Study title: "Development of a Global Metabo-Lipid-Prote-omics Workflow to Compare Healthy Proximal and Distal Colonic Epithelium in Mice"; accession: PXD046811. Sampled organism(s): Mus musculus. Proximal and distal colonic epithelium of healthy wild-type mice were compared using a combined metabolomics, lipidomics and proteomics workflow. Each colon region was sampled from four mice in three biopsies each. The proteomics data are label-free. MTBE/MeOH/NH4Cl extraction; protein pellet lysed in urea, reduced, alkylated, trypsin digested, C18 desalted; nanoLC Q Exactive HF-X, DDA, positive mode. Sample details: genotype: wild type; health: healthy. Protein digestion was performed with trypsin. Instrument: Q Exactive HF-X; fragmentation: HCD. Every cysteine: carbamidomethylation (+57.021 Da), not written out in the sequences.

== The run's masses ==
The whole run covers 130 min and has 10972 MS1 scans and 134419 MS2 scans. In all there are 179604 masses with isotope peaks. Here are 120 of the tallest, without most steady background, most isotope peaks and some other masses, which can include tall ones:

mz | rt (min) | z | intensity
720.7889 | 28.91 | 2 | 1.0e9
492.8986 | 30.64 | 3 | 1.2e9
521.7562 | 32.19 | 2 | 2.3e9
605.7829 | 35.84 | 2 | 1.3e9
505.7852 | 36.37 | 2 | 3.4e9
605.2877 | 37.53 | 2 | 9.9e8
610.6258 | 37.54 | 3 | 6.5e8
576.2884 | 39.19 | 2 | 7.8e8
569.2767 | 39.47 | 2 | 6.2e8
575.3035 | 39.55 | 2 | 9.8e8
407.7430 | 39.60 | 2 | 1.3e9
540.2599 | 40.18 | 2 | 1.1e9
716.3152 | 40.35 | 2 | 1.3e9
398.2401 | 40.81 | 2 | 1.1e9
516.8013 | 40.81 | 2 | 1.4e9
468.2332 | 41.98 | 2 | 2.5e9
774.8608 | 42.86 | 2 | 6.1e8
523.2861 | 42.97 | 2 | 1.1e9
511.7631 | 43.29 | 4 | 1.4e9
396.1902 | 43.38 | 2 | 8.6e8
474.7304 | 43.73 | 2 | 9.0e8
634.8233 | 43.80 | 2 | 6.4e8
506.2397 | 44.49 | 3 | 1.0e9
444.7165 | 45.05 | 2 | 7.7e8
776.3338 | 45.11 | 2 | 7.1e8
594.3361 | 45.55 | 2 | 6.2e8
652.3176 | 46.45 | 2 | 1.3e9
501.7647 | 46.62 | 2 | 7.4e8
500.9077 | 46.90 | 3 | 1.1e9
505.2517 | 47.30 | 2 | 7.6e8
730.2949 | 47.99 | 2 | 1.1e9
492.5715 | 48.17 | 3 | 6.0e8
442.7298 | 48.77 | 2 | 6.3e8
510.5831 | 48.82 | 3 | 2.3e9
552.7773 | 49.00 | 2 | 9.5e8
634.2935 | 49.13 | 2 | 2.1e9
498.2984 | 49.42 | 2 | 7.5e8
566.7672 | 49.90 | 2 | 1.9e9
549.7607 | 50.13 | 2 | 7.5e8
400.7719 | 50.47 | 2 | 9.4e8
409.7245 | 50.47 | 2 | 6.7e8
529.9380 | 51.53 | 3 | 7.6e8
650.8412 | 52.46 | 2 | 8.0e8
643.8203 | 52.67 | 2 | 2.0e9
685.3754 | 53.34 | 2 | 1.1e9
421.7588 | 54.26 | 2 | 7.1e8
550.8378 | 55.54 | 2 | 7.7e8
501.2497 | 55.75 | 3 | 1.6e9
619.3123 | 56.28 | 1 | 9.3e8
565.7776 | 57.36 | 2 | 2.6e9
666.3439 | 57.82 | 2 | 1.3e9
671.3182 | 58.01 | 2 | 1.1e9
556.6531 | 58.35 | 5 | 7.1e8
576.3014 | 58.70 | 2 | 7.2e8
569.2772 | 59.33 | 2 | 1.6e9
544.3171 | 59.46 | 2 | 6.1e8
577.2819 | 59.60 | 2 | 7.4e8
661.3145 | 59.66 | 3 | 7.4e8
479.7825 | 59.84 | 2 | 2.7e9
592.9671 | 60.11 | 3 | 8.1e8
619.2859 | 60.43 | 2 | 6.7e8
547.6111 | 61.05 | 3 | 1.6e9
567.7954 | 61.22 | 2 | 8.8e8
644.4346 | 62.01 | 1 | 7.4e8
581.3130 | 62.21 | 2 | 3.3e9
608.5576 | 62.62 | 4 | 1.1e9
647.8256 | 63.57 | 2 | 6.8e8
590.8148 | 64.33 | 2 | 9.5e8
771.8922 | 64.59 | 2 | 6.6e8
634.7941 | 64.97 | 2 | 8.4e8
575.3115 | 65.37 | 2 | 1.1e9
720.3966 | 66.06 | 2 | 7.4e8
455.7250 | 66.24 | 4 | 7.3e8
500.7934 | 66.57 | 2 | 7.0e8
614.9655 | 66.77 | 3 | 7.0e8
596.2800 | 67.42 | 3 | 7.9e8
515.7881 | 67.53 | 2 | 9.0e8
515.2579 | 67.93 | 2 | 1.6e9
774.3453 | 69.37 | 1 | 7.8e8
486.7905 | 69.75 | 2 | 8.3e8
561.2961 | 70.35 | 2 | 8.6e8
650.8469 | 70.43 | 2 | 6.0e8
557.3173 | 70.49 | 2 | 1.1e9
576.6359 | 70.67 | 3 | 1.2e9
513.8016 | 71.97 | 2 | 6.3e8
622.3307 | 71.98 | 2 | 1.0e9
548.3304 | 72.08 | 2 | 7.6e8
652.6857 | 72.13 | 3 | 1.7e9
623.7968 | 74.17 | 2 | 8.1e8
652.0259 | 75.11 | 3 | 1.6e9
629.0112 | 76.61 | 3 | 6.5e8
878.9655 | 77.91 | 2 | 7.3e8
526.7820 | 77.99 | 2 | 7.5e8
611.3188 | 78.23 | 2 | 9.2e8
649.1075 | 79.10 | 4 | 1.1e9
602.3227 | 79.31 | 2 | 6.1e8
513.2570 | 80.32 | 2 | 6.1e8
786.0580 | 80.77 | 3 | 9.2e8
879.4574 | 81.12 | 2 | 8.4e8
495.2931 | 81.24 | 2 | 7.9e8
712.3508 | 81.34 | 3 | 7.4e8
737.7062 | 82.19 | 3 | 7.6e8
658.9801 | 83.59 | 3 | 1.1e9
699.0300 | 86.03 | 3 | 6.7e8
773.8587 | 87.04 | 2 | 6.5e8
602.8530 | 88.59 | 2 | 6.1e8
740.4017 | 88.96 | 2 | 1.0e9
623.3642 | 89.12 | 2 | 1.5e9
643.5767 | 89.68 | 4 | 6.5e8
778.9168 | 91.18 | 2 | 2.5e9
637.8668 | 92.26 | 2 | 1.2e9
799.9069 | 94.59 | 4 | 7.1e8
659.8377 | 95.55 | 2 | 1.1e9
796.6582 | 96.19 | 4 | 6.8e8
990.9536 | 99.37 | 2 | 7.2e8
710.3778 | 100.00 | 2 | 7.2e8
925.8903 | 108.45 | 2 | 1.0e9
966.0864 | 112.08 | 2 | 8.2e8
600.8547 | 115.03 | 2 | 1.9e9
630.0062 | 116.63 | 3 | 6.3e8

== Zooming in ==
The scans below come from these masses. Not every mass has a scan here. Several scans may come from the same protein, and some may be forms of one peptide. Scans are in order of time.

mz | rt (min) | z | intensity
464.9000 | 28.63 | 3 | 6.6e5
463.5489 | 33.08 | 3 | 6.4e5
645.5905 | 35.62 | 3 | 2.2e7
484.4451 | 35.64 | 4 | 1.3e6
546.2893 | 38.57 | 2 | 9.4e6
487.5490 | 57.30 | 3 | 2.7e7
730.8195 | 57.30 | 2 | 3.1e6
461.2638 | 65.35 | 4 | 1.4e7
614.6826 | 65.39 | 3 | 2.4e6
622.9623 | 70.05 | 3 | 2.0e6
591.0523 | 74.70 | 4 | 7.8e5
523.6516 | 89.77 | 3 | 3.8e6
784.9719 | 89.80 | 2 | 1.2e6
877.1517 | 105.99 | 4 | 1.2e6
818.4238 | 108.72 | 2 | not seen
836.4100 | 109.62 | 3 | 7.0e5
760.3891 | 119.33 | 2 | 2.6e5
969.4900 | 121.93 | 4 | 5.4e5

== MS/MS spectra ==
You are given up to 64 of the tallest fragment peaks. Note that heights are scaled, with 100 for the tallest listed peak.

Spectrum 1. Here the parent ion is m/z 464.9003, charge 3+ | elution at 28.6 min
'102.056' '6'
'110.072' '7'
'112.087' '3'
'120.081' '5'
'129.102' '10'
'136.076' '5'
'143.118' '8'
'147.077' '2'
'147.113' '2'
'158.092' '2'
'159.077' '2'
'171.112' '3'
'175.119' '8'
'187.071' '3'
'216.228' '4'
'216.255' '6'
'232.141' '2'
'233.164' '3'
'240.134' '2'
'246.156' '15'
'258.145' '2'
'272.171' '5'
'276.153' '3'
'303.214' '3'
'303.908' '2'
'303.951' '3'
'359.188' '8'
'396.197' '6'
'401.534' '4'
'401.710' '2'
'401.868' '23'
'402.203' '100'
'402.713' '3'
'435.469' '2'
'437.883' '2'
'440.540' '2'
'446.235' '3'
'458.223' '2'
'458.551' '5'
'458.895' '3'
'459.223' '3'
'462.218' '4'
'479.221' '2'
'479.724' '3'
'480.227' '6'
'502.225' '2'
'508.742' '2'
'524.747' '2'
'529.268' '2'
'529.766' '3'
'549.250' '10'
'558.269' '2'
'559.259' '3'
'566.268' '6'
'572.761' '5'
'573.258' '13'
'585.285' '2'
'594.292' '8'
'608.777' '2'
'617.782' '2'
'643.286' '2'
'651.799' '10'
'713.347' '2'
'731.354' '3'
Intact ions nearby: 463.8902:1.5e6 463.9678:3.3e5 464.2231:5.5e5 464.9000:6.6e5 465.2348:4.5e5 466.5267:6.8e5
First choice: AVEKDTSLSGEEK
Conf.: 90%
Source protein: Transmembrane and coiled-coil domain-containing protein 3 (Tmco3, Q8BH01)
Matched peaks:
'102.056' '6' (imm(E))
'110.072' '7' (none)
'112.087' '3' (none)
'120.081' '5' (none)
'129.102' '10' (y1-18)
'136.076' '5' (none)
'143.118' '8' (a2)
'147.077' '2' (none)
'147.113' '2' (y1)
'158.092' '2' (none)
'159.077' '2' (none)
'171.112' '3' (b2)
'175.119' '8' (none)
'187.071' '3' (none)
'216.228' '4' (none)
'216.255' '6' (none)
'232.141' '2' (none)
'233.164' '3' (none)
'240.134' '2' (none)
'246.156' '15' (none)
'258.145' '2' (y2-18)
'272.171' '5' (none)
'276.153' '3' (y2)
'303.214' '3' (none)
'303.908' '2' (none)
'303.951' '3' (none)
'359.188' '8' (none)
'396.197' '6' (none)
'401.534' '4' (none)
'401.710' '2' (none)
'401.868' '23' (none)
'402.203' '100' (none)
'402.713' '3' (none)
'435.469' '2' (none)
'437.883' '2' (none)
'440.540' '2' (none)
'446.235' '3' (none)
'458.223' '2' (none)
'458.551' '5' (none)
'458.895' '3' (precursor-18^3)
'459.223' '3' (precursor-17^3)
'462.218' '4' (y4)
'479.221' '2' (none)
'479.724' '3' (none)
'480.227' '6' (none)
'502.225' '2' (none)
'508.742' '2' (none)
'524.747' '2' (none)
'529.268' '2' (none)
'529.766' '3' (none)
'549.250' '10' (y5)
'558.269' '2' (none)
'559.259' '3' (none)
'566.268' '6' (none)
'572.761' '5' (none)
'573.258' '13' (none)
'585.285' '2' (none)
'594.292' '8' (none)
'608.777' '2' (none)
'617.782' '2' (none)
'643.286' '2' (none)
'651.799' '10' (none)
'713.347' '2' (b7-18)
'731.354' '3' (b7)

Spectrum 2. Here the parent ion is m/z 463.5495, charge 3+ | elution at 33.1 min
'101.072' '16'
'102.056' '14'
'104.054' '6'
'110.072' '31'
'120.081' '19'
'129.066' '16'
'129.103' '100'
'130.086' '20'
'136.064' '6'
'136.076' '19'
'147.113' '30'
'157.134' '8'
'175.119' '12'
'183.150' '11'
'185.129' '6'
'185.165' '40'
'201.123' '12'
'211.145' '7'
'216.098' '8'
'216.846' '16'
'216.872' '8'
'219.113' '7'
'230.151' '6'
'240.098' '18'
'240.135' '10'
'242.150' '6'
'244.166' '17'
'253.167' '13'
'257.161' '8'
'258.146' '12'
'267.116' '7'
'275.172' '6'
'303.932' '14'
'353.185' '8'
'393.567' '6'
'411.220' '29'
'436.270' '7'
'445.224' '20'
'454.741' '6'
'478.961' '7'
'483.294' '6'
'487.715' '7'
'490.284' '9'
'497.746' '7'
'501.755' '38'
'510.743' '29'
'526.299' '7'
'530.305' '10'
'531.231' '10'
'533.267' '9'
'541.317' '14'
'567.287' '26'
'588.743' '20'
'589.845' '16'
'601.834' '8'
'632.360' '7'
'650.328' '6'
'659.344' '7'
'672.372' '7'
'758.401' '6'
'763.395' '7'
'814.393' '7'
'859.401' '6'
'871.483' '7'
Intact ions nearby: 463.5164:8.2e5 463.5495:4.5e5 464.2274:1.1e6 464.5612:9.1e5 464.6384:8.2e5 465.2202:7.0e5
First choice: LVDSCCQHLEK
Conf.: 99%
Source protein: Rho GTPase-activating protein 6 (Arhgap6, O54834)
Matched peaks:
'101.072' '16' (imm(Q))
'102.056' '14' (imm(E))
'104.054' '6' (none)
'110.072' '31' (imm(H))
'120.081' '19' (none)
'129.066' '16' (none)
'129.103' '100' (y1-18)
'130.086' '20' (y1-17)
'136.064' '6' (none)
'136.076' '19' (none)
'147.113' '30' (y1)
'157.134' '8' (none)
'175.119' '12' (none)
'183.150' '11' (none)
'185.129' '6' (none)
'185.165' '40' (a2)
'201.123' '12' (none)
'211.145' '7' (none)
'216.098' '8' (none)
'216.846' '16' (none)
'216.872' '8' (none)
'219.113' '7' (none)
'230.151' '6' (none)
'240.098' '18' (none)
'240.135' '10' (none)
'242.150' '6' (none)
'244.166' '17' (none)
'253.167' '13' (none)
'257.161' '8' (none)
'258.146' '12' (y2-18)
'267.116' '7' (none)
'275.172' '6' (none)
'303.932' '14' (none)
'353.185' '8' (none)
'393.567' '6' (none)
'411.220' '29' (none)
'436.270' '7' (none)
'445.224' '20' (none)
'454.741' '6' (none)
'478.961' '7' (none)
'483.294' '6' (none)
'487.715' '7' (y7^2)
'490.284' '9' (none)
'497.746' '7' (none)
'501.755' '38' (none)
'510.743' '29' (none)
'526.299' '7' (y4)
'530.305' '10' (none)
'531.231' '10' (y8^2)
'533.267' '9' (none)
'541.317' '14' (none)
'567.287' '26' (none)
'588.743' '20' (y9^2)
'589.845' '16' (none)
'601.834' '8' (none)
'632.360' '7' (none)
'650.328' '6' (none)
'659.344' '7' (none)
'672.372' '7' (none)
'758.401' '6' (none)
'763.395' '7' (none)
'814.393' '7' (y6)
'859.401' '6' (none)
'871.483' '7' (none)

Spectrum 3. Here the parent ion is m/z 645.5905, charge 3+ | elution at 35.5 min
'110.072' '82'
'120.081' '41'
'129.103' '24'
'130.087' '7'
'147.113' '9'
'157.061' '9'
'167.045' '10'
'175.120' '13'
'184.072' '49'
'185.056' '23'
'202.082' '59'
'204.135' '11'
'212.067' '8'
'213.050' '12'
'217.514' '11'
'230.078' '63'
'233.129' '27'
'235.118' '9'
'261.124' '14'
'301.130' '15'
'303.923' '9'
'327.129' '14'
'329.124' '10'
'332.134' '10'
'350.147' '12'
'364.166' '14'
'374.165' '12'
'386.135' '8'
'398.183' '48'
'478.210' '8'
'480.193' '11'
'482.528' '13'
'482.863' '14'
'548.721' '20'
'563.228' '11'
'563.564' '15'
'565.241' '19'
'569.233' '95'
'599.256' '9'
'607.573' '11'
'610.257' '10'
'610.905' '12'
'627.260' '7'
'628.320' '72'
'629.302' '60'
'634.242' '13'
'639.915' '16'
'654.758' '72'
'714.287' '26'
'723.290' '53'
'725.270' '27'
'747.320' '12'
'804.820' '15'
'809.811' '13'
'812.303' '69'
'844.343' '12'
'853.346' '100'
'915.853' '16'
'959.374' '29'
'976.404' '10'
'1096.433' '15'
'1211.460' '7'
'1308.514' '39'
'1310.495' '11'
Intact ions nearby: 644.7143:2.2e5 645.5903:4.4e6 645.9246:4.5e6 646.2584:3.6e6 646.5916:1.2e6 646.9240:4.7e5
First choice: NDPYHPDHFSCSNCGK
Conf.: 99%
Source protein: LIM and senescent cell antigen-like-containing domain protein 2 (Lims2, Q91XD2)
Matched peaks:
'110.072' '82' (imm(H))
'120.081' '41' (imm(F))
'129.103' '24' (y1-18)
'130.087' '7' (y1-17)
'147.113' '9' (y1)
'157.061' '9' (none)
'167.045' '10' (none)
'175.120' '13' (none)
'184.072' '49' (none)
'185.056' '23' (none)
'202.082' '59' (a2)
'204.135' '11' (y2)
'212.067' '8' (b2-18)
'213.050' '12' (b2-17)
'217.514' '11' (none)
'230.078' '63' (b2)
'233.129' '27' (internal PY-28)
'235.118' '9' (internal HP)
'261.124' '14' (internal PY)
'301.130' '15' (internal YH)
'303.923' '9' (none)
'327.129' '14' (b3)
'329.124' '10' (none)
'332.134' '10' (none)
'350.147' '12' (internal HPD)
'364.166' '14' (y3)
'374.165' '12' (none)
'386.135' '8' (none)
'398.183' '48' (internal PYH)
'478.210' '8' (y4)
'480.193' '11' (y8^2)
'482.528' '13' (none)
'482.863' '14' (none)
'548.721' '20' (y9^2)
'563.228' '11' (none)
'563.564' '15' (none)
'565.241' '19' (y5)
'569.233' '95' (y14^3)
'599.256' '9' (a5)
'607.573' '11' (y15^3)
'610.257' '10' (none)
'610.905' '12' (none)
'627.260' '7' (b5)
'628.320' '72' (none)
'629.302' '60' (none)
'634.242' '13' (none)
'639.915' '16' (precursor-17^3)
'654.758' '72' (y11^2)
'714.287' '26' (y12-18^2)
'723.290' '53' (y12^2)
'725.270' '27' (y6)
'747.320' '12' (internal PYHPDH)
'804.820' '15' (y13^2)
'809.811' '13' (none)
'812.303' '69' (y7)
'844.343' '12' (y14-18^2)
'853.346' '100' (y14^2)
'915.853' '16' (none)
'959.374' '29' (y8)
'976.404' '10' (none)
'1096.433' '15' (y9)
'1211.460' '7' (y10)
'1308.514' '39' (y11)
'1310.495' '11' (none)

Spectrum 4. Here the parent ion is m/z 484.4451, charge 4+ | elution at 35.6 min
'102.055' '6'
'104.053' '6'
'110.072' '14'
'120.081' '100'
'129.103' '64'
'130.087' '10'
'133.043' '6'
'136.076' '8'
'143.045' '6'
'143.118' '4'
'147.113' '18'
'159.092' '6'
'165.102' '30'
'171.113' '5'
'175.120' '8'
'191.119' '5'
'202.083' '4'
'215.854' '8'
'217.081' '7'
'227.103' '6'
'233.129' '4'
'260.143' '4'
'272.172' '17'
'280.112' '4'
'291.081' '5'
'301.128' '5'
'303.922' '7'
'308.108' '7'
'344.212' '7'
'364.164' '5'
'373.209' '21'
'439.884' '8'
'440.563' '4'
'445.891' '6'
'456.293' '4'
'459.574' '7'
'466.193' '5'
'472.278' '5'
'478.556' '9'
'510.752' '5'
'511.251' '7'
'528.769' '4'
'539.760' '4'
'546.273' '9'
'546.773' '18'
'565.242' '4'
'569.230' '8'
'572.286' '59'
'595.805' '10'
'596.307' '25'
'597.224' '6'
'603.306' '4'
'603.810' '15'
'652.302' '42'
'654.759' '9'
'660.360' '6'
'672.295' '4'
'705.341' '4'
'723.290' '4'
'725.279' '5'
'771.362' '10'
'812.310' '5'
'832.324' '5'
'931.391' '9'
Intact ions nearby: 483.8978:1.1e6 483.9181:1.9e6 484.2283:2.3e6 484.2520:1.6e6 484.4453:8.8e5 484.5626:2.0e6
The same neutral mass as scan 3, in a different charge state and at about the same time. Shared peaks include scan 3's y1, y3, y5, y6, y7, y11^2, y12^2 and y14^3.
First choice: NDPYHPDHFSCSNCGK
Conf.: 99%
Source protein: LIM and senescent cell antigen-like-containing domain protein 2 (Lims2, Q91XD2)
Matched peaks:
'102.055' '6' (none)
'104.053' '6' (none)
'110.072' '14' (imm(H))
'120.081' '100' (imm(F))
'129.103' '64' (y1-18)
'130.087' '10' (y1-17)
'133.043' '6' (imm(C(cam)))
'136.076' '8' (imm(Y))
'143.045' '6' (none)
'143.118' '4' (none)
'147.113' '18' (y1)
'159.092' '6' (none)
'165.102' '30' (none)
'171.113' '5' (none)
'175.120' '8' (none)
'191.119' '5' (none)
'202.083' '4' (a2)
'215.854' '8' (none)
'217.081' '7' (none)
'227.103' '6' (none)
'233.129' '4' (none)
'260.143' '4' (none)
'272.172' '17' (none)
'280.112' '4' (none)
'291.081' '5' (none)
'301.128' '5' (none)
'303.922' '7' (none)
'308.108' '7' (none)
'344.212' '7' (none)
'364.164' '5' (y3)
'373.209' '21' (none)
'439.884' '8' (none)
'440.563' '4' (none)
'445.891' '6' (none)
'456.293' '4' (none)
'459.574' '7' (none)
'466.193' '5' (none)
'472.278' '5' (none)
'478.556' '9' (none)
'510.752' '5' (none)
'511.251' '7' (none)
'528.769' '4' (none)
'539.760' '4' (none)
'546.273' '9' (none)
'546.773' '18' (none)
'565.242' '4' (y5)
'569.230' '8' (y14^3)
'572.286' '59' (none)
'595.805' '10' (none)
'596.307' '25' (none)
'597.224' '6' (y10-18^2)
'603.306' '4' (none)
'603.810' '15' (none)
'652.302' '42' (none)
'654.759' '9' (y11^2)
'660.360' '6' (none)
'672.295' '4' (none)
'705.341' '4' (none)
'723.290' '4' (y12^2)
'725.279' '5' (y6)
'771.362' '10' (none)
'812.310' '5' (y7)
'832.324' '5' (none)
'931.391' '9' (none)

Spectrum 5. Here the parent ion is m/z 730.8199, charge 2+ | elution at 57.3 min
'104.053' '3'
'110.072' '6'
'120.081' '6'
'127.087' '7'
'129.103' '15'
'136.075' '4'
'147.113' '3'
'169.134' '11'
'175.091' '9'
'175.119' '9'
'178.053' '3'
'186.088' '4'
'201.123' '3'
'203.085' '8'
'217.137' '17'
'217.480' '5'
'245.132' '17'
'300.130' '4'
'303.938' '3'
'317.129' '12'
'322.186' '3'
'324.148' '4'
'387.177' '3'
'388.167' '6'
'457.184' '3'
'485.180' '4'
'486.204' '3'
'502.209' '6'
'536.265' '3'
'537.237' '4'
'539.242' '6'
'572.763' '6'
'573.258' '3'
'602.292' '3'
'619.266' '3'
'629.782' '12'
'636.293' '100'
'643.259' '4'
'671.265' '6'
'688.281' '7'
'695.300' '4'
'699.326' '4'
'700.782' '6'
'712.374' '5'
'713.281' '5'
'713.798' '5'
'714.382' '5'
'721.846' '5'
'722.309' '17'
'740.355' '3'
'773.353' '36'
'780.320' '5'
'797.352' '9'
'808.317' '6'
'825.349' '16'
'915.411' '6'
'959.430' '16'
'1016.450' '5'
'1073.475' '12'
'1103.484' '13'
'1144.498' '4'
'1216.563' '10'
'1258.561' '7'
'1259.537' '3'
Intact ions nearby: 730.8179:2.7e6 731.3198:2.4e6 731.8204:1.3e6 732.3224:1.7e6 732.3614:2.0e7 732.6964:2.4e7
First choice: AMNANWHPGCFR
Conf.: 99%
Source protein: LIM and senescent cell antigen-like-containing domain protein 2 (Lims2, Q91XD2)
Matched peaks:
'104.053' '3' (imm(M))
'110.072' '6' (imm(H))
'120.081' '6' (imm(F))
'127.087' '7' (none)
'129.103' '15' (none)
'136.075' '4' (none)
'147.113' '3' (none)
'169.134' '11' (none)
'175.091' '9' (a2)
'175.119' '9' (y1)
'178.053' '3' (none)
'186.088' '4' (internal NA)
'201.123' '3' (none)
'203.085' '8' (b2)
'217.137' '17' (none)
'217.480' '5' (none)
'245.132' '17' (none)
'300.130' '4' (internal NAN)
'303.938' '3' (none)
'317.129' '12' (b3)
'322.186' '3' (y2)
'324.148' '4' (internal WH)
'387.177' '3' (y6^2)
'388.167' '6' (b4)
'457.184' '3' (none)
'485.180' '4' (b5-17)
'486.204' '3' (none)
'502.209' '6' (b5)
'536.265' '3' (none)
'537.237' '4' (y8^2)
'539.242' '6' (y4)
'572.763' '6' (y9^2)
'573.258' '3' (none)
'602.292' '3' (none)
'619.266' '3' (y5-17)
'629.782' '12' (y10^2)
'636.293' '100' (y5)
'643.259' '4' (none)
'671.265' '6' (b6-17)
'688.281' '7' (b6)
'695.300' '4' (y11^2)
'699.326' '4' (none)
'700.782' '6' (none)
'712.374' '5' (none)
'713.281' '5' (none)
'713.798' '5' (none)
'714.382' '5' (none)
'721.846' '5' (none)
'722.309' '17' (precursor-17^2)
'740.355' '3' (none)
'773.353' '36' (y6)
'780.320' '5' (none)
'797.352' '9' (a7)
'808.317' '6' (b7-17)
'825.349' '16' (b7)
'915.411' '6' (none)
'959.430' '16' (y7)
'1016.450' '5' (none)
'1073.475' '12' (y8)
'1103.484' '13' (none)
'1144.498' '4' (y9)
'1216.563' '10' (none)
'1258.561' '7' (y10)
'1259.537' '3' (none)

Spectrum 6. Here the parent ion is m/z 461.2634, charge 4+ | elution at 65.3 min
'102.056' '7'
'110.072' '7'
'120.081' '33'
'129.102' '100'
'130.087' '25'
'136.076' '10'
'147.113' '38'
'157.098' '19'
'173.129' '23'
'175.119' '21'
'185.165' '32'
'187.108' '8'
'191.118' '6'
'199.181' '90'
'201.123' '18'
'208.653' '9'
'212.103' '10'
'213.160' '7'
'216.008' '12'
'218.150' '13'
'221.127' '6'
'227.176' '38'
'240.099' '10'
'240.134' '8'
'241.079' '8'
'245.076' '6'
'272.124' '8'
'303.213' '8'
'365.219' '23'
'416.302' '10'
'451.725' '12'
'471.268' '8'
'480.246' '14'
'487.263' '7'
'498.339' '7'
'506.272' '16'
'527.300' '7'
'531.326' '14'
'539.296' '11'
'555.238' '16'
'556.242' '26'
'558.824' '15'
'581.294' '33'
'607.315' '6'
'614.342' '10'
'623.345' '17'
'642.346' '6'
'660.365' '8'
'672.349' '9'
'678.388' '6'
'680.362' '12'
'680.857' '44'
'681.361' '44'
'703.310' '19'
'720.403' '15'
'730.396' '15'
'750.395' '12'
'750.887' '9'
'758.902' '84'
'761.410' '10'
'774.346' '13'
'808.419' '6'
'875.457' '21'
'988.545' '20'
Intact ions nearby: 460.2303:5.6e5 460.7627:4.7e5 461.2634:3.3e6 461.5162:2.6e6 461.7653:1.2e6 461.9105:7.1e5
First choice: LLVGVDEKLNTEDIKR
Conf.: 99%
Source protein: ATP-citrate synthase (Acly, Q91V92)
Matched peaks:
'102.056' '7' (imm(E))
'110.072' '7' (none)
'120.081' '33' (none)
'129.102' '100' (internal VG-28)
'130.087' '25' (none)
'136.076' '10' (none)
'147.113' '38' (none)
'157.098' '19' (internal VG)
'173.129' '23' (none)
'175.119' '21' (y1)
'185.165' '32' (internal LV-28)
'187.108' '8' (none)
'191.118' '6' (none)
'199.181' '90' (a2)
'201.123' '18' (none)
'208.653' '9' (y3^2)
'212.103' '10' (none)
'213.160' '7' (internal LV)
'216.008' '12' (none)
'218.150' '13' (none)
'221.127' '6' (none)
'227.176' '38' (b2)
'240.099' '10' (none)
'240.134' '8' (none)
'241.079' '8' (none)
'245.076' '6' (internal DE)
'272.124' '8' (internal GVD)
'303.213' '8' (y2)
'365.219' '23' (none)
'416.302' '10' (y3)
'451.725' '12' (none)
'471.268' '8' (none)
'480.246' '14' (none)
'487.263' '7' (y12^3)
'498.339' '7' (none)
'506.272' '16' (y13^3)
'527.300' '7' (none)
'531.326' '14' (y4)
'539.296' '11' (y14^3)
'555.238' '16' (none)
'556.242' '26' (none)
'558.824' '15' (y9^2)
'581.294' '33' (none)
'607.315' '6' (none)
'614.342' '10' (y10-18^2)
'623.345' '17' (y10^2)
'642.346' '6' (none)
'660.365' '8' (y5)
'672.349' '9' (y11-17^2)
'678.388' '6' (none)
'680.362' '12' (none)
'680.857' '44' (y11^2)
'681.361' '44' (y11^2 13C)
'703.310' '19' (none)
'720.403' '15' (none)
'730.396' '15' (y12^2)
'750.395' '12' (y13-17^2)
'750.887' '9' (none)
'758.902' '84' (y13^2)
'761.410' '10' (y6)
'774.346' '13' (none)
'808.419' '6' (none)
'875.457' '21' (y7)
'988.545' '20' (y8)

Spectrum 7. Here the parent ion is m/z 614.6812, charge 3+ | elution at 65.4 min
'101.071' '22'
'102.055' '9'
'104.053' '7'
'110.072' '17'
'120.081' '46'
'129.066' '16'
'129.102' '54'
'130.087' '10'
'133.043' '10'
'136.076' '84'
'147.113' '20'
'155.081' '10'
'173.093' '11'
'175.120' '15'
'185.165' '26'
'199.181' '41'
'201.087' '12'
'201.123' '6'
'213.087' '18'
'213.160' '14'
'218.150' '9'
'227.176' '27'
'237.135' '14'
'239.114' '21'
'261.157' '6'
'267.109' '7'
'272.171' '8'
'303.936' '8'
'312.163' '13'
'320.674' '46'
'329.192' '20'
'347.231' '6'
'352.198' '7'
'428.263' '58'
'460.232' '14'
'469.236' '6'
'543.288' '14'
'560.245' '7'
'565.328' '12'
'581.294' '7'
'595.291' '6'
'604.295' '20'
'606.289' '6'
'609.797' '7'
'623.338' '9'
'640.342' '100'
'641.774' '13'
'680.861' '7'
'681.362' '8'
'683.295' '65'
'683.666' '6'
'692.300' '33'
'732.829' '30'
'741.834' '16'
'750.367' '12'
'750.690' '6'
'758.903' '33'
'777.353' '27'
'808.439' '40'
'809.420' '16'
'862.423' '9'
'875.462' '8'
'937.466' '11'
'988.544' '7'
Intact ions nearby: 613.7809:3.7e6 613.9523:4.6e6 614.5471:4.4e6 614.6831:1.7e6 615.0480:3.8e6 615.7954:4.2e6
Same neutral mass as scan 6, in a different charge state and at about the same time. The peaks in common include that scan's b2, y1, y7, y8, y11^2 and y13^2.
First choice: LLVGVDEKLNTEDIKR
Conf.: 90%
Source protein: ATP-citrate synthase (Acly, Q91V92)
Matched peaks:
'101.071' '22' (none)
'102.055' '9' (imm(E))
'104.053' '7' (none)
'110.072' '17' (none)
'120.081' '46' (none)
'129.066' '16' (none)
'129.102' '54' (none)
'130.087' '10' (none)
'133.043' '10' (none)
'136.076' '84' (none)
'147.113' '20' (none)
'155.081' '10' (none)
'173.093' '11' (none)
'175.120' '15' (y1)
'185.165' '26' (none)
'199.181' '41' (a2)
'201.087' '12' (none)
'201.123' '6' (none)
'213.087' '18' (none)
'213.160' '14' (none)
'218.150' '9' (none)
'227.176' '27' (b2)
'237.135' '14' (none)
'239.114' '21' (none)
'261.157' '6' (none)
'267.109' '7' (none)
'272.171' '8' (none)
'303.936' '8' (none)
'312.163' '13' (none)
'320.674' '46' (none)
'329.192' '20' (none)
'347.231' '6' (none)
'352.198' '7' (none)
'428.263' '58' (none)
'460.232' '14' (none)
'469.236' '6' (none)
'543.288' '14' (none)
'560.245' '7' (none)
'565.328' '12' (none)
'581.294' '7' (none)
'595.291' '6' (none)
'604.295' '20' (none)
'606.289' '6' (none)
'609.797' '7' (none)
'623.338' '9' (none)
'640.342' '100' (none)
'641.774' '13' (none)
'680.861' '7' (y11^2)
'681.362' '8' (y11^2 13C)
'683.295' '65' (none)
'683.666' '6' (none)
'692.300' '33' (none)
'732.829' '30' (none)
'741.834' '16' (none)
'750.367' '12' (none)
'750.690' '6' (none)
'758.903' '33' (y13^2)
'777.353' '27' (none)
'808.439' '40' (y14^2)
'809.420' '16' (none)
'862.423' '9' (none)
'875.462' '8' (y7)
'937.466' '11' (none)
'988.544' '7' (y8)
Likely interfering peptide: THIQDNHDGTYTVAYVPDVPGR, charge 4, m/z 614.55; its peaks: b2 239.11, y3 329.19, b3 352.20, y4 428.26, y5 543.29, y6 640.34

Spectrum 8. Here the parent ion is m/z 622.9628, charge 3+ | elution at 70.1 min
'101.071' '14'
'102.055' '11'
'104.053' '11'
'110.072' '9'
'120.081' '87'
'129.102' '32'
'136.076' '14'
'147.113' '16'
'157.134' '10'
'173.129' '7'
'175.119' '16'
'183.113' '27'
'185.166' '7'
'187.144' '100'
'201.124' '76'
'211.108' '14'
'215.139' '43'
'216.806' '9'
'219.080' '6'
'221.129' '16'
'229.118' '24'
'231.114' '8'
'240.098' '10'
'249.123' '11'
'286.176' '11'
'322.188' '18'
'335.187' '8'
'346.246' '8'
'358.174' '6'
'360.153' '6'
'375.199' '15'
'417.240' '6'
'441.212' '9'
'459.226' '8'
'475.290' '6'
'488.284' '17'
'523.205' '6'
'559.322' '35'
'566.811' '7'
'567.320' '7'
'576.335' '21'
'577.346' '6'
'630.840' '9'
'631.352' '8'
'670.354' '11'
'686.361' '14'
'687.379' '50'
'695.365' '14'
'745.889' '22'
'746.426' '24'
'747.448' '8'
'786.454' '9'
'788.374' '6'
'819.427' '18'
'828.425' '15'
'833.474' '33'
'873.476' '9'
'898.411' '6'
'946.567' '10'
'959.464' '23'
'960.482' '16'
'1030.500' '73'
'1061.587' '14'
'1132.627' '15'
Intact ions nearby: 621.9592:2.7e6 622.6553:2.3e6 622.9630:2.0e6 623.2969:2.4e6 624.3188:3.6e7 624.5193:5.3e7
First choice: DMKDQMSASSVQALAER
Conf.: 90%
Source protein: Syntaxin-6 (Stx6, Q9JKK1)
Matched peaks:
'101.071' '14' (imm(Q))
'102.055' '11' (imm(E))
'104.053' '11' (imm(M))
'110.072' '9' (none)
'120.081' '87' (none)
'129.102' '32' (none)
'136.076' '14' (none)
'147.113' '16' (none)
'157.134' '10' (none)
'173.129' '7' (none)
'175.119' '16' (y1)
'183.113' '27' (none)
'185.166' '7' (none)
'187.144' '100' (none)
'201.124' '76' (none)
'211.108' '14' (none)
'215.139' '43' (none)
'216.806' '9' (none)
'219.080' '6' (a2)
'221.129' '16' (none)
'229.118' '24' (none)
'231.114' '8' (none)
'240.098' '10' (none)
'249.123' '11' (none)
'286.176' '11' (none)
'322.188' '18' (none)
'335.187' '8' (y6-18^2)
'346.246' '8' (none)
'358.174' '6' (y3-17)
'360.153' '6' (none)
'375.199' '15' (y3)
'417.240' '6' (none)
'441.212' '9' (none)
'459.226' '8' (none)
'475.290' '6' (none)
'488.284' '17' (y4)
'523.205' '6' (none)
'559.322' '35' (y5)
'566.811' '7' (none)
'567.320' '7' (none)
'576.335' '21' (none)
'577.346' '6' (none)
'630.840' '9' (none)
'631.352' '8' (none)
'670.354' '11' (y6-17)
'686.361' '14' (none)
'687.379' '50' (y6)
'695.365' '14' (none)
'745.889' '22' (none)
'746.426' '24' (none)
'747.448' '8' (none)
'786.454' '9' (y7)
'788.374' '6' (none)
'819.427' '18' (none)
'828.425' '15' (none)
'833.474' '33' (none)
'873.476' '9' (y8)
'898.411' '6' (none)
'946.567' '10' (none)
'959.464' '23' (none)
'960.482' '16' (none)
'1030.500' '73' (none)
'1061.587' '14' (none)
'1132.627' '15' (none)
Likely interfering peptide: EVFTEQADLSGITEAKK, charge 3, m/z 622.66; its peaks: y1 147.11, b2 229.12, y3 346.25, y4 475.29, y5 576.34, y8 833.47, y10 1061.59, y11 1132.63

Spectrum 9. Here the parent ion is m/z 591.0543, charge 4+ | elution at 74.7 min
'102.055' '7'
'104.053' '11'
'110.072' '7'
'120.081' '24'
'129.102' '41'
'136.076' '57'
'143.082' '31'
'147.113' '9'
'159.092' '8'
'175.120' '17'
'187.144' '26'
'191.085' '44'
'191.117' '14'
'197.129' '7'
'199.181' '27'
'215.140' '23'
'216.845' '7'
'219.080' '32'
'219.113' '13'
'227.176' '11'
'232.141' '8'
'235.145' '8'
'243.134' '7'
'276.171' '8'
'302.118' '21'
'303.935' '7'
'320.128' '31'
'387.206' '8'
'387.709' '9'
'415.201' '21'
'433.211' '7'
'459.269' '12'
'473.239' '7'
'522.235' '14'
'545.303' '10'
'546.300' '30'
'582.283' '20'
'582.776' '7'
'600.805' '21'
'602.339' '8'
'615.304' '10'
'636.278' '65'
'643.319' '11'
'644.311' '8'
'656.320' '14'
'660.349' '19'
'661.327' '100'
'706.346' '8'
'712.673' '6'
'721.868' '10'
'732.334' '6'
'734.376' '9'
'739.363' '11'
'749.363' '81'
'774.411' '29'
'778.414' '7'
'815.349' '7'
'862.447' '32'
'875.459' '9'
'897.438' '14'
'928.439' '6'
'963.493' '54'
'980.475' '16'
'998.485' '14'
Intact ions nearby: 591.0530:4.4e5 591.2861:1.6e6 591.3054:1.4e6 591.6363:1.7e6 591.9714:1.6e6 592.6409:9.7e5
First choice: LLEDKEQLYSTILSHQCQR
Conf.: 90%
Source protein: G-protein-signaling modulator 3 (Gpsm3, Q3U1Z5)
Matched peaks:
'102.055' '7' (imm(E))
'104.053' '11' (none)
'110.072' '7' (imm(H))
'120.081' '24' (none)
'129.102' '41' (none)
'136.076' '57' (imm(Y))
'143.082' '31' (none)
'147.113' '9' (none)
'159.092' '8' (none)
'175.120' '17' (y1)
'187.144' '26' (none)
'191.085' '44' (none)
'191.117' '14' (none)
'197.129' '7' (none)
'199.181' '27' (a2)
'215.140' '23' (none)
'216.845' '7' (none)
'219.080' '32' (none)
'219.113' '13' (none)
'227.176' '11' (b2)
'232.141' '8' (none)
'235.145' '8' (none)
'243.134' '7' (none)
'276.171' '8' (none)
'302.118' '21' (none)
'303.935' '7' (none)
'320.128' '31' (none)
'387.206' '8' (none)
'387.709' '9' (none)
'415.201' '21' (none)
'433.211' '7' (none)
'459.269' '12' (none)
'473.239' '7' (none)
'522.235' '14' (none)
'545.303' '10' (none)
'546.300' '30' (none)
'582.283' '20' (none)
'582.776' '7' (none)
'600.805' '21' (none)
'602.339' '8' (none)
'615.304' '10' (y10^2)
'636.278' '65' (none)
'643.319' '11' (none)
'644.311' '8' (none)
'656.320' '14' (none)
'660.349' '19' (none)
'661.327' '100' (none)
'706.346' '8' (none)
'712.673' '6' (none)
'721.868' '10' (none)
'732.334' '6' (none)
'734.376' '9' (none)
'739.363' '11' (none)
'749.363' '81' (none)
'774.411' '29' (none)
'778.414' '7' (none)
'815.349' '7' (y6)
'862.447' '32' (none)
'875.459' '9' (none)
'897.438' '14' (none)
'928.439' '6' (y7)
'963.493' '54' (none)
'980.475' '16' (none)
'998.485' '14' (none)

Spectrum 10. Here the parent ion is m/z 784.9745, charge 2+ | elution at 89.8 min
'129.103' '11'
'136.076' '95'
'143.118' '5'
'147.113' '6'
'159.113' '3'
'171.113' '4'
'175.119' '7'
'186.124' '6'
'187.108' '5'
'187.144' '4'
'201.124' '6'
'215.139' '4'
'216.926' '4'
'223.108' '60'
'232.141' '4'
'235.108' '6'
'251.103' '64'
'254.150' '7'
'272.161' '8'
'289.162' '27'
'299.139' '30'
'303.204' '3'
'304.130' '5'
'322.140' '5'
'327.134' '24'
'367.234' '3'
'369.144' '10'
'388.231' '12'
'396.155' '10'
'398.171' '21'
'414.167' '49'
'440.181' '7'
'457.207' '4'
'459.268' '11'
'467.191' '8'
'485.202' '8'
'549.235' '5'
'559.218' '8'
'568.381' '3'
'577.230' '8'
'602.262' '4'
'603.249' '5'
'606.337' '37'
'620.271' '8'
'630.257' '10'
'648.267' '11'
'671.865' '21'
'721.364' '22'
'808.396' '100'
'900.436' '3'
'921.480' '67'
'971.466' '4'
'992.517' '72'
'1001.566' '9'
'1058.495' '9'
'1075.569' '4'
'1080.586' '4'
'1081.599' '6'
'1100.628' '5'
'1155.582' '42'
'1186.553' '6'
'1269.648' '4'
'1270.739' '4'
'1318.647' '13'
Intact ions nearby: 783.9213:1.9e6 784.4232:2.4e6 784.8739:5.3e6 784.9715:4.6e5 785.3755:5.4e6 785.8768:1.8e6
First choice: GKLGLVGVNLSLDGVK
Conf.: 90%
Source protein: ATP-citrate synthase (Acly, Q91V92)
Matched peaks:
'129.103' '11' (y1-18)
'136.076' '95' (none)
'143.118' '5' (none)
'147.113' '6' (y1)
'159.113' '3' (none)
'171.113' '4' (none)
'175.119' '7' (none)
'186.124' '6' (b2)
'187.108' '5' (none)
'187.144' '4' (none)
'201.124' '6' (none)
'215.139' '4' (none)
'216.926' '4' (none)
'223.108' '60' (none)
'232.141' '4' (none)
'235.108' '6' (none)
'251.103' '64' (none)
'254.150' '7' (none)
'272.161' '8' (none)
'289.162' '27' (none)
'299.139' '30' (none)
'303.204' '3' (y3)
'304.130' '5' (none)
'322.140' '5' (none)
'327.134' '24' (none)
'367.234' '3' (none)
'369.144' '10' (none)
'388.231' '12' (none)
'396.155' '10' (none)
'398.171' '21' (none)
'414.167' '49' (none)
'440.181' '7' (none)
'457.207' '4' (none)
'459.268' '11' (none)
'467.191' '8' (none)
'485.202' '8' (none)
'549.235' '5' (none)
'559.218' '8' (none)
'568.381' '3' (b6)
'577.230' '8' (none)
'602.262' '4' (none)
'603.249' '5' (none)
'606.337' '37' (none)
'620.271' '8' (none)
'630.257' '10' (none)
'648.267' '11' (none)
'671.865' '21' (none)
'721.364' '22' (none)
'808.396' '100' (none)
'900.436' '3' (none)
'921.480' '67' (none)
'971.466' '4' (none)
'992.517' '72' (none)
'1001.566' '9' (y10)
'1058.495' '9' (none)
'1075.569' '4' (none)
'1080.586' '4' (none)
'1081.599' '6' (none)
'1100.628' '5' (y11)
'1155.582' '42' (none)
'1186.553' '6' (none)
'1269.648' '4' (none)
'1270.739' '4' (y13)
'1318.647' '13' (none)
Likely interfering peptide: SYYYAISDFAVGGR, charge 2, m/z 784.87; its peaks: y1 175.12, y2 232.14, b2 251.10, y3 289.16, y4 388.23, b3 414.17, y5 459.27, b4 577.23, y6 606.34, b5 648.27, y7 721.36, y8 808.40, y9 921.48, y10 992.52, y11 1155.58, y12 1318.65

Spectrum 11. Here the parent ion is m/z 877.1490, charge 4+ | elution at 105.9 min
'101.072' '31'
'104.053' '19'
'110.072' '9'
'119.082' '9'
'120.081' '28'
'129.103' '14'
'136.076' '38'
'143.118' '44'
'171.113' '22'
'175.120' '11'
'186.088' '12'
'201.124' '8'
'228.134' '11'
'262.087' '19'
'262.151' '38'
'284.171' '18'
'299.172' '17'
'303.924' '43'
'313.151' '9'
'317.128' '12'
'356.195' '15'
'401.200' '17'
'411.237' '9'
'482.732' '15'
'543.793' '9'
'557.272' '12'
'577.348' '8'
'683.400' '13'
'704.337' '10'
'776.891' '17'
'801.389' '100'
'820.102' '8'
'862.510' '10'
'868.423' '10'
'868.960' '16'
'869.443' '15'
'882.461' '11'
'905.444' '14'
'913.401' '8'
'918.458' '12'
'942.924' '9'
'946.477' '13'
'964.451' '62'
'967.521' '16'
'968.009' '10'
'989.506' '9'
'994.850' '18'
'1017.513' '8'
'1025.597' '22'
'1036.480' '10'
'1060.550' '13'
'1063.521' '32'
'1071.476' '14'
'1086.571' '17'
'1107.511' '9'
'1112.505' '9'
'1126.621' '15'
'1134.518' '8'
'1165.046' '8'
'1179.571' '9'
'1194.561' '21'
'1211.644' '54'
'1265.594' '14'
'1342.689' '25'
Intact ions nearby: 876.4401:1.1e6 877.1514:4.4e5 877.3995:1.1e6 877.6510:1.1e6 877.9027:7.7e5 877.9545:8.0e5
First choice: AVQGMLDFDYVCSRDEPSVAAMVYPFTGDHK
Conf.: 90%
Source protein: ATP-citrate synthase (Acly, Q91V92)
Matched peaks:
'101.072' '31' (imm(Q))
'104.053' '19' (imm(M))
'110.072' '9' (imm(H))
'119.082' '9' (none)
'120.081' '28' (imm(F))
'129.103' '14' (y1-18)
'136.076' '38' (imm(Y))
'143.118' '44' (a2)
'171.113' '22' (b2)
'175.120' '11' (none)
'186.088' '12' (internal QG)
'201.124' '8' (none)
'228.134' '11' (internal VQ)
'262.087' '19' (none)
'262.151' '38' (none)
'284.171' '18' (y2)
'299.172' '17' (b3)
'303.924' '43' (none)
'313.151' '9' (none)
'317.128' '12' (internal QGM)
'356.195' '15' (b4)
'401.200' '17' (y7^2)
'411.237' '9' (none)
'482.732' '15' (y8^2)
'543.793' '9' (none)
'557.272' '12' (y5)
'577.348' '8' (none)
'683.400' '13' (none)
'704.337' '10' (y6)
'776.891' '17' (none)
'801.389' '100' (y7)
'820.102' '8' (none)
'862.510' '10' (none)
'868.423' '10' (none)
'868.960' '16' (none)
'869.443' '15' (none)
'882.461' '11' (none)
'905.444' '14' (none)
'913.401' '8' (none)
'918.458' '12' (none)
'942.924' '9' (none)
'946.477' '13' (none)
'964.451' '62' (y8)
'967.521' '16' (none)
'968.009' '10' (none)
'989.506' '9' (none)
'994.850' '18' (none)
'1017.513' '8' (none)
'1025.597' '22' (none)
'1036.480' '10' (none)
'1060.550' '13' (none)
'1063.521' '32' (y9)
'1071.476' '14' (none)
'1086.571' '17' (none)
'1107.511' '9' (none)
'1112.505' '9' (y29^3)
'1126.621' '15' (none)
'1134.518' '8' (none)
'1165.046' '8' (none)
'1179.571' '9' (none)
'1194.561' '21' (y10)
'1211.644' '54' (none)
'1265.594' '14' (y11)
'1342.689' '25' (none)
Likely interfering peptide: LGNQMGEYATLFALAR, charge 2, m/z 877.95; its peaks: y1 175.12, y5 577.35, y8 862.51, y11 1211.64, y12 1342.69

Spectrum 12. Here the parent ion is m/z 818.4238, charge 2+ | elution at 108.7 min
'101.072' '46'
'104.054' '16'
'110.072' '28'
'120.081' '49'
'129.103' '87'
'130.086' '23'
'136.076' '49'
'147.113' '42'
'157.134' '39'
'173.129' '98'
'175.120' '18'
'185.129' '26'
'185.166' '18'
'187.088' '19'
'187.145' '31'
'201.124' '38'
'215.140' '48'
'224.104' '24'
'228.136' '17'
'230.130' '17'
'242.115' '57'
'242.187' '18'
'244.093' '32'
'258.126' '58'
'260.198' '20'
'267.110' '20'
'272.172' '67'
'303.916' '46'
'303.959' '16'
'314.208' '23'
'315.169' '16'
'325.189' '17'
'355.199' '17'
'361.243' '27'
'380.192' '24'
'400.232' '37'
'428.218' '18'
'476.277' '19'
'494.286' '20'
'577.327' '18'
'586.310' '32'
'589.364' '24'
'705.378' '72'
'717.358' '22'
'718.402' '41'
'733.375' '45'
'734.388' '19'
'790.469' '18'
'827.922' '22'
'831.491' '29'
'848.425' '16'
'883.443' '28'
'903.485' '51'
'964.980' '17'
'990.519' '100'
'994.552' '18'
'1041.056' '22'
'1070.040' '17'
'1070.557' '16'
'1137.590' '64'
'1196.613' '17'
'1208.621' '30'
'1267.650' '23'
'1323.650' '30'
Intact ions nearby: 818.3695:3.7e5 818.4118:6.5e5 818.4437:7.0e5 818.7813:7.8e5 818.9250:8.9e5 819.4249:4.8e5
First choice: ALQDAFSGLFWQPR
Conf.: 90%
Source protein: CDK-activating kinase assembly factor MAT1 (Mnat1, P51949)
Matched peaks:
'101.072' '46' (imm(Q))
'104.054' '16' (none)
'110.072' '28' (none)
'120.081' '49' (imm(F))
'129.103' '87' (none)
'130.086' '23' (none)
'136.076' '49' (none)
'147.113' '42' (none)
'157.134' '39' (a2)
'173.129' '98' (none)
'175.120' '18' (y1)
'185.129' '26' (b2)
'185.166' '18' (none)
'187.088' '19' (none)
'187.145' '31' (none)
'201.124' '38' (none)
'215.140' '48' (none)
'224.104' '24' (none)
'228.136' '17' (none)
'230.130' '17' (none)
'242.115' '57' (none)
'242.187' '18' (none)
'244.093' '32' (none)
'258.126' '58' (none)
'260.198' '20' (none)
'267.110' '20' (none)
'272.172' '67' (y2)
'303.916' '46' (none)
'303.959' '16' (none)
'314.208' '23' (none)
'315.169' '16' (none)
'325.189' '17' (none)
'355.199' '17' (none)
'361.243' '27' (none)
'380.192' '24' (none)
'400.232' '37' (y3)
'428.218' '18' (b4)
'476.277' '19' (none)
'494.286' '20' (none)
'577.327' '18' (none)
'586.310' '32' (y4)
'589.364' '24' (none)
'705.378' '72' (none)
'717.358' '22' (y12-18^2)
'718.402' '41' (none)
'733.375' '45' (y5)
'734.388' '19' (none)
'790.469' '18' (none)
'827.922' '22' (none)
'831.491' '29' (none)
'848.425' '16' (none)
'883.443' '28' (none)
'903.485' '51' (y7)
'964.980' '17' (none)
'990.519' '100' (y8)
'994.552' '18' (none)
'1041.056' '22' (none)
'1070.040' '17' (none)
'1070.557' '16' (none)
'1137.590' '64' (y9)
'1196.613' '17' (none)
'1208.621' '30' (y10)
'1267.650' '23' (none)
'1323.650' '30' (y11)
Likely interfering peptide: GTTITLVLKEEASDYLELDTIK, charge 3, m/z 818.11; its peaks: y1 147.11, y2 260.20, y3 361.24, y6 718.40, y8 994.55, y10 1196.61, y11 1267.65

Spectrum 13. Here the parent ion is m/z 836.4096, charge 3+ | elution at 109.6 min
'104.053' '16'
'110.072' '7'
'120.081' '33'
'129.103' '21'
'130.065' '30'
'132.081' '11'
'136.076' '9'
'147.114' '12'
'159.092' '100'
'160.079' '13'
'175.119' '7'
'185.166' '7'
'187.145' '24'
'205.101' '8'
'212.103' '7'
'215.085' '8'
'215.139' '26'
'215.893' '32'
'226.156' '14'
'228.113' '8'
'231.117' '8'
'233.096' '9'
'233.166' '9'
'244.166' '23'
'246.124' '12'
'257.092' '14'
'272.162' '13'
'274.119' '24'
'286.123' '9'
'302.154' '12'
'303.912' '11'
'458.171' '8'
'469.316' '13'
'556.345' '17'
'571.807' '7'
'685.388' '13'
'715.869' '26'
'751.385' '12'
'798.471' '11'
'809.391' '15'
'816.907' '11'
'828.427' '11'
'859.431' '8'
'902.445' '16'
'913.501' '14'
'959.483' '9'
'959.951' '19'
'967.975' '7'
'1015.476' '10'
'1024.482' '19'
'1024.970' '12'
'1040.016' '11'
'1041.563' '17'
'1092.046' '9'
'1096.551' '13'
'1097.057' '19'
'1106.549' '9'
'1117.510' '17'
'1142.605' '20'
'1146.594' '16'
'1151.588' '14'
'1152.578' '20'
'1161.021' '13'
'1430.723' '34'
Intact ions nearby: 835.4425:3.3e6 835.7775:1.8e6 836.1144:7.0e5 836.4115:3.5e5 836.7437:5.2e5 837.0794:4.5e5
First choice: MTAGNVAMVMAPNLFMCHTLGLK
Conf.: 90%
Source protein: Rho GTPase-activating protein 18 (Arhgap18, Q8K0Q5)
Matched peaks:
'104.053' '16' (imm(M))
'110.072' '7' (imm(H))
'120.081' '33' (imm(F))
'129.103' '21' (y1-18)
'130.065' '30' (none)
'132.081' '11' (none)
'136.076' '9' (none)
'147.114' '12' (y1)
'159.092' '100' (none)
'160.079' '13' (none)
'175.119' '7' (none)
'185.166' '7' (none)
'187.145' '24' (none)
'205.101' '8' (a2)
'212.103' '7' (none)
'215.085' '8' (b2-18)
'215.139' '26' (none)
'215.893' '32' (none)
'226.156' '14' (none)
'228.113' '8' (none)
'231.117' '8' (none)
'233.096' '9' (b2)
'233.166' '9' (none)
'244.166' '23' (none)
'246.124' '12' (none)
'257.092' '14' (none)
'272.162' '13' (internal TLG)
'274.119' '24' (none)
'286.123' '9' (b3-18)
'302.154' '12' (internal VAM)
'303.912' '11' (none)
'458.171' '8' (b5-17)
'469.316' '13' (none)
'556.345' '17' (none)
'571.807' '7' (none)
'685.388' '13' (none)
'715.869' '26' (y12^2)
'751.385' '12' (y13^2)
'798.471' '11' (none)
'809.391' '15' (none)
'816.907' '11' (y14^2)
'828.427' '11' (none)
'859.431' '8' (none)
'902.445' '16' (none)
'913.501' '14' (none)
'959.483' '9' (y8)
'959.951' '19' (none)
'967.975' '7' (none)
'1015.476' '10' (none)
'1024.482' '19' (none)
'1024.970' '12' (none)
'1040.016' '11' (none)
'1041.563' '17' (none)
'1092.046' '9' (none)
'1096.551' '13' (none)
'1097.057' '19' (none)
'1106.549' '9' (y9)
'1117.510' '17' (none)
'1142.605' '20' (none)
'1146.594' '16' (none)
'1151.588' '14' (none)
'1152.578' '20' (none)
'1161.021' '13' (none)
'1430.723' '34' (y12)
Likely interfering peptide: WSWEDWSDCLTQDLESPKPK, charge 3, m/z 836.37; its peaks: y2 244.17, b2 274.12, y4 469.32, y5 556.35, y6 685.39, y7 798.47, y8 913.50, y9 1041.56, y10 1142.61

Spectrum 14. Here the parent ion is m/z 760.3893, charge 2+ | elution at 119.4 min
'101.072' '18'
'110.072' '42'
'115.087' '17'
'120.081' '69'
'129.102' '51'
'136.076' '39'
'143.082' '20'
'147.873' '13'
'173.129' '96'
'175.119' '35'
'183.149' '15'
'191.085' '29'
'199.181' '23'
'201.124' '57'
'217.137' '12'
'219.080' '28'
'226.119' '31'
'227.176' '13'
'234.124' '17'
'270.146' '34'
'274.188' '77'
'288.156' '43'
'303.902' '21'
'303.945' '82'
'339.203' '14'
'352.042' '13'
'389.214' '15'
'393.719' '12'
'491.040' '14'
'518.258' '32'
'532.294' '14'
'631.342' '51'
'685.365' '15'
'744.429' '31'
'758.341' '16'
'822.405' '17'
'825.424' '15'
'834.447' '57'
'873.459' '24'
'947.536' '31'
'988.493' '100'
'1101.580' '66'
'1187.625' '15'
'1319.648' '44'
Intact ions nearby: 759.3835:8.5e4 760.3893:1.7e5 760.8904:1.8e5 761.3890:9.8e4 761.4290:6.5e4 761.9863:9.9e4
First choice: SLSMLDEILEDVR
Conf.: 99%
Source protein: Transmembrane and coiled-coil domain-containing protein 3 (Tmco3, Q8BH01)
Matched peaks:
'101.072' '18' (none)
'110.072' '42' (none)
'115.087' '17' (none)
'120.081' '69' (none)
'129.102' '51' (none)
'136.076' '39' (none)
'143.082' '20' (none)
'147.873' '13' (none)
'173.129' '96' (a2)
'175.119' '35' (y1)
'183.149' '15' (none)
'191.085' '29' (internal SM-28)
'199.181' '23' (internal IL-28)
'201.124' '57' (b2)
'217.137' '12' (none)
'219.080' '28' (internal SM)
'226.119' '31' (none)
'227.176' '13' (internal IL)
'234.124' '17' (none)
'270.146' '34' (b3-18)
'274.188' '77' (y2)
'288.156' '43' (b3)
'303.902' '21' (none)
'303.945' '82' (none)
'339.203' '14' (none)
'352.042' '13' (none)
'389.214' '15' (y3)
'393.719' '12' (none)
'491.040' '14' (none)
'518.258' '32' (y4)
'532.294' '14' (none)
'631.342' '51' (y5)
'685.365' '15' (none)
'744.429' '31' (y6)
'758.341' '16' (b7-18)
'822.405' '17' (none)
'825.424' '15' (none)
'834.447' '57' (none)
'873.459' '24' (none)
'947.536' '31' (none)
'988.493' '100' (y8)
'1101.580' '66' (y9)
'1187.625' '15' (none)
'1319.648' '44' (y11)

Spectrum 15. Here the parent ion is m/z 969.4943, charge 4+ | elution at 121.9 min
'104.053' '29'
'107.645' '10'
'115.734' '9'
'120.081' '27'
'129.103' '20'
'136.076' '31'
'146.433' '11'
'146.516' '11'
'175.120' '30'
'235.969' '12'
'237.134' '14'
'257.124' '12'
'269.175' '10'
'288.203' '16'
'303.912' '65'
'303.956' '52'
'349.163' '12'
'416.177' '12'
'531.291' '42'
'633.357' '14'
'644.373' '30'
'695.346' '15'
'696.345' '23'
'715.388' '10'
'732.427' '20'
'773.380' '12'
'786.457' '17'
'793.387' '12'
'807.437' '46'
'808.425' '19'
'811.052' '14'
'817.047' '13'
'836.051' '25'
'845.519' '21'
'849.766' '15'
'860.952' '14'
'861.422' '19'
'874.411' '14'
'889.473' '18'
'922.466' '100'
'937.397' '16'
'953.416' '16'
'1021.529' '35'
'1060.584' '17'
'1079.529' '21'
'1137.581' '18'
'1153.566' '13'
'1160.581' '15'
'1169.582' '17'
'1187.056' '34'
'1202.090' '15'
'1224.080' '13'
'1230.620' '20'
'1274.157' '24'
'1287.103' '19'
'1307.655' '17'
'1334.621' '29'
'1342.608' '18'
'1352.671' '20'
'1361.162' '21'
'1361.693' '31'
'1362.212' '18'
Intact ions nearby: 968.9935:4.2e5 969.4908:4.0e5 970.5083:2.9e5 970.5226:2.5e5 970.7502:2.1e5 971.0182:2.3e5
First choice: KYLEVVLNTLQQASQAQVDKSDFDMVDYLNELR at M+2
Conf.: 65%
Could also be: KYLEVVLNTLQQ(+0.98)ASQAQVDKSDFDMVDYLNELR at M+1 10%; KYLEVVLN(+0.98)TLQQASQAQVDKSDFDMVDYLNELR at M+1 10%
Deamidation and a 13C precursor both add about 1 Da.
Source protein: Importin subunit beta-1 (Kpnb1, P70168)
Matched peaks for the leading candidate:
'104.053' '29' (imm(M))
'107.645' '10' (none)
'115.734' '9' (none)
'120.081' '27' (imm(F))
'129.103' '20' (none)
'136.076' '31' (imm(Y))
'146.433' '11' (none)
'146.516' '11' (none)
'175.120' '30' (y1)
'235.969' '12' (none)
'237.134' '14' (none)
'257.124' '12' (none)
'269.175' '10' (none)
'288.203' '16' (y2)
'303.912' '65' (none)
'303.956' '52' (none)
'349.163' '12' (none)
'416.177' '12' (none)
'531.291' '42' (y4)
'633.357' '14' (b5)
'644.373' '30' (y5)
'695.346' '15' (none)
'696.345' '23' (none)
'715.388' '10' (none)
'732.427' '20' (b6)
'773.380' '12' (none)
'786.457' '17' (none)
'793.387' '12' (none)
'807.437' '46' (y6)
'808.425' '19' (none)
'811.052' '14' (none)
'817.047' '13' (none)
'836.051' '25' (none)
'845.519' '21' (b7)
'849.766' '15' (none)
'860.952' '14' (none)
'861.422' '19' (none)
'874.411' '14' (none)
'889.473' '18' (none)
'922.466' '100' (y7)
'937.397' '16' (none)
'953.416' '16' (none)
'1021.529' '35' (y8)
'1060.584' '17' (b9)
'1079.529' '21' (y18^2)
'1137.581' '18' (none)
'1153.566' '13' (none)
'1160.581' '15' (none)
'1169.582' '17' (none)
'1187.056' '34' (y20^2)
'1202.090' '15' (none)
'1224.080' '13' (none)
'1230.620' '20' (none)
'1274.157' '24' (none)
'1287.103' '19' (none)
'1307.655' '17' (none)
'1334.621' '29' (none)
'1342.608' '18' (none)
'1352.671' '20' (b24-17^2)
'1361.162' '21' (none)
'1361.693' '31' (none)
'1362.212' '18' (none)

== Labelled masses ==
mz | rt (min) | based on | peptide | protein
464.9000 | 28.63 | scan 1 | AVEKDTSLSGEEK | Tmco3
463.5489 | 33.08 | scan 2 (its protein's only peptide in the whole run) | LVDSCCQHLEK | Arhgap6 (rests on one peptide)
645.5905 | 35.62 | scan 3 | NDPYHPDHFSCSNCGK | Lims2
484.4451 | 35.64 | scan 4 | NDPYHPDHFSCSNCGK | Lims2
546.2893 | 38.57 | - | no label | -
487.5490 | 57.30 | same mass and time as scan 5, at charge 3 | AMNANWHPGCFR | Lims2
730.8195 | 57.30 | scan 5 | AMNANWHPGCFR | Lims2
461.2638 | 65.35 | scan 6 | LLVGVDEKLNTEDIKR | Acly
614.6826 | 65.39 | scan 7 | LLVGVDEKLNTEDIKR | Acly
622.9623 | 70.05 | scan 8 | DMKDQMSASSVQALAER | Stx6
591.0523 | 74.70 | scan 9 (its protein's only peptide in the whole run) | LLEDKEQLYSTILSHQCQR | Gpsm3 (rests on one peptide)
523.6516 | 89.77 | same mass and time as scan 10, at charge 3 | GKLGLVGVNLSLDGVK | Acly
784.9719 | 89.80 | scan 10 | GKLGLVGVNLSLDGVK | Acly
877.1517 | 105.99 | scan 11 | AVQGMLDFDYVCSRDEPSVAAMVYPFTGDHK | Acly
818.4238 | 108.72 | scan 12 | ALQDAFSGLFWQPR | Mnat1
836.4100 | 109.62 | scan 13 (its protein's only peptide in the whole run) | MTAGNVAMVMAPNLFMCHTLGLK | Arhgap18 (rests on one peptide)
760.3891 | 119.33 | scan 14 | SLSMLDEILEDVR | Tmco3
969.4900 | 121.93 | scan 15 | KYLEVVLNTLQQASQAQVDKSDFDMVDYLNELR at M+2 (uncertain) | Kpnb1

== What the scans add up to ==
- Scans 1 and 14: 2 peptides of Transmembrane and coiled-coil domain-containing protein 3 (Tmco3, Q8BH01). These scans cover residues 77-89 and 176-188 of its 678 residues.
- Scans 3, 4 and 5: 2 peptides of LIM and senescent cell antigen-like-containing domain protein 2 (Lims2, Q91XD2). These scans cover residues 90-101 and 156-171 of its 341 residues.
- Scans 6, 7, 10 and 11: 3 peptides of ATP-citrate synthase (Acly, Q91V92). These scans cover residues 67-82, 152-167 and 498-528 of its 1091 residues.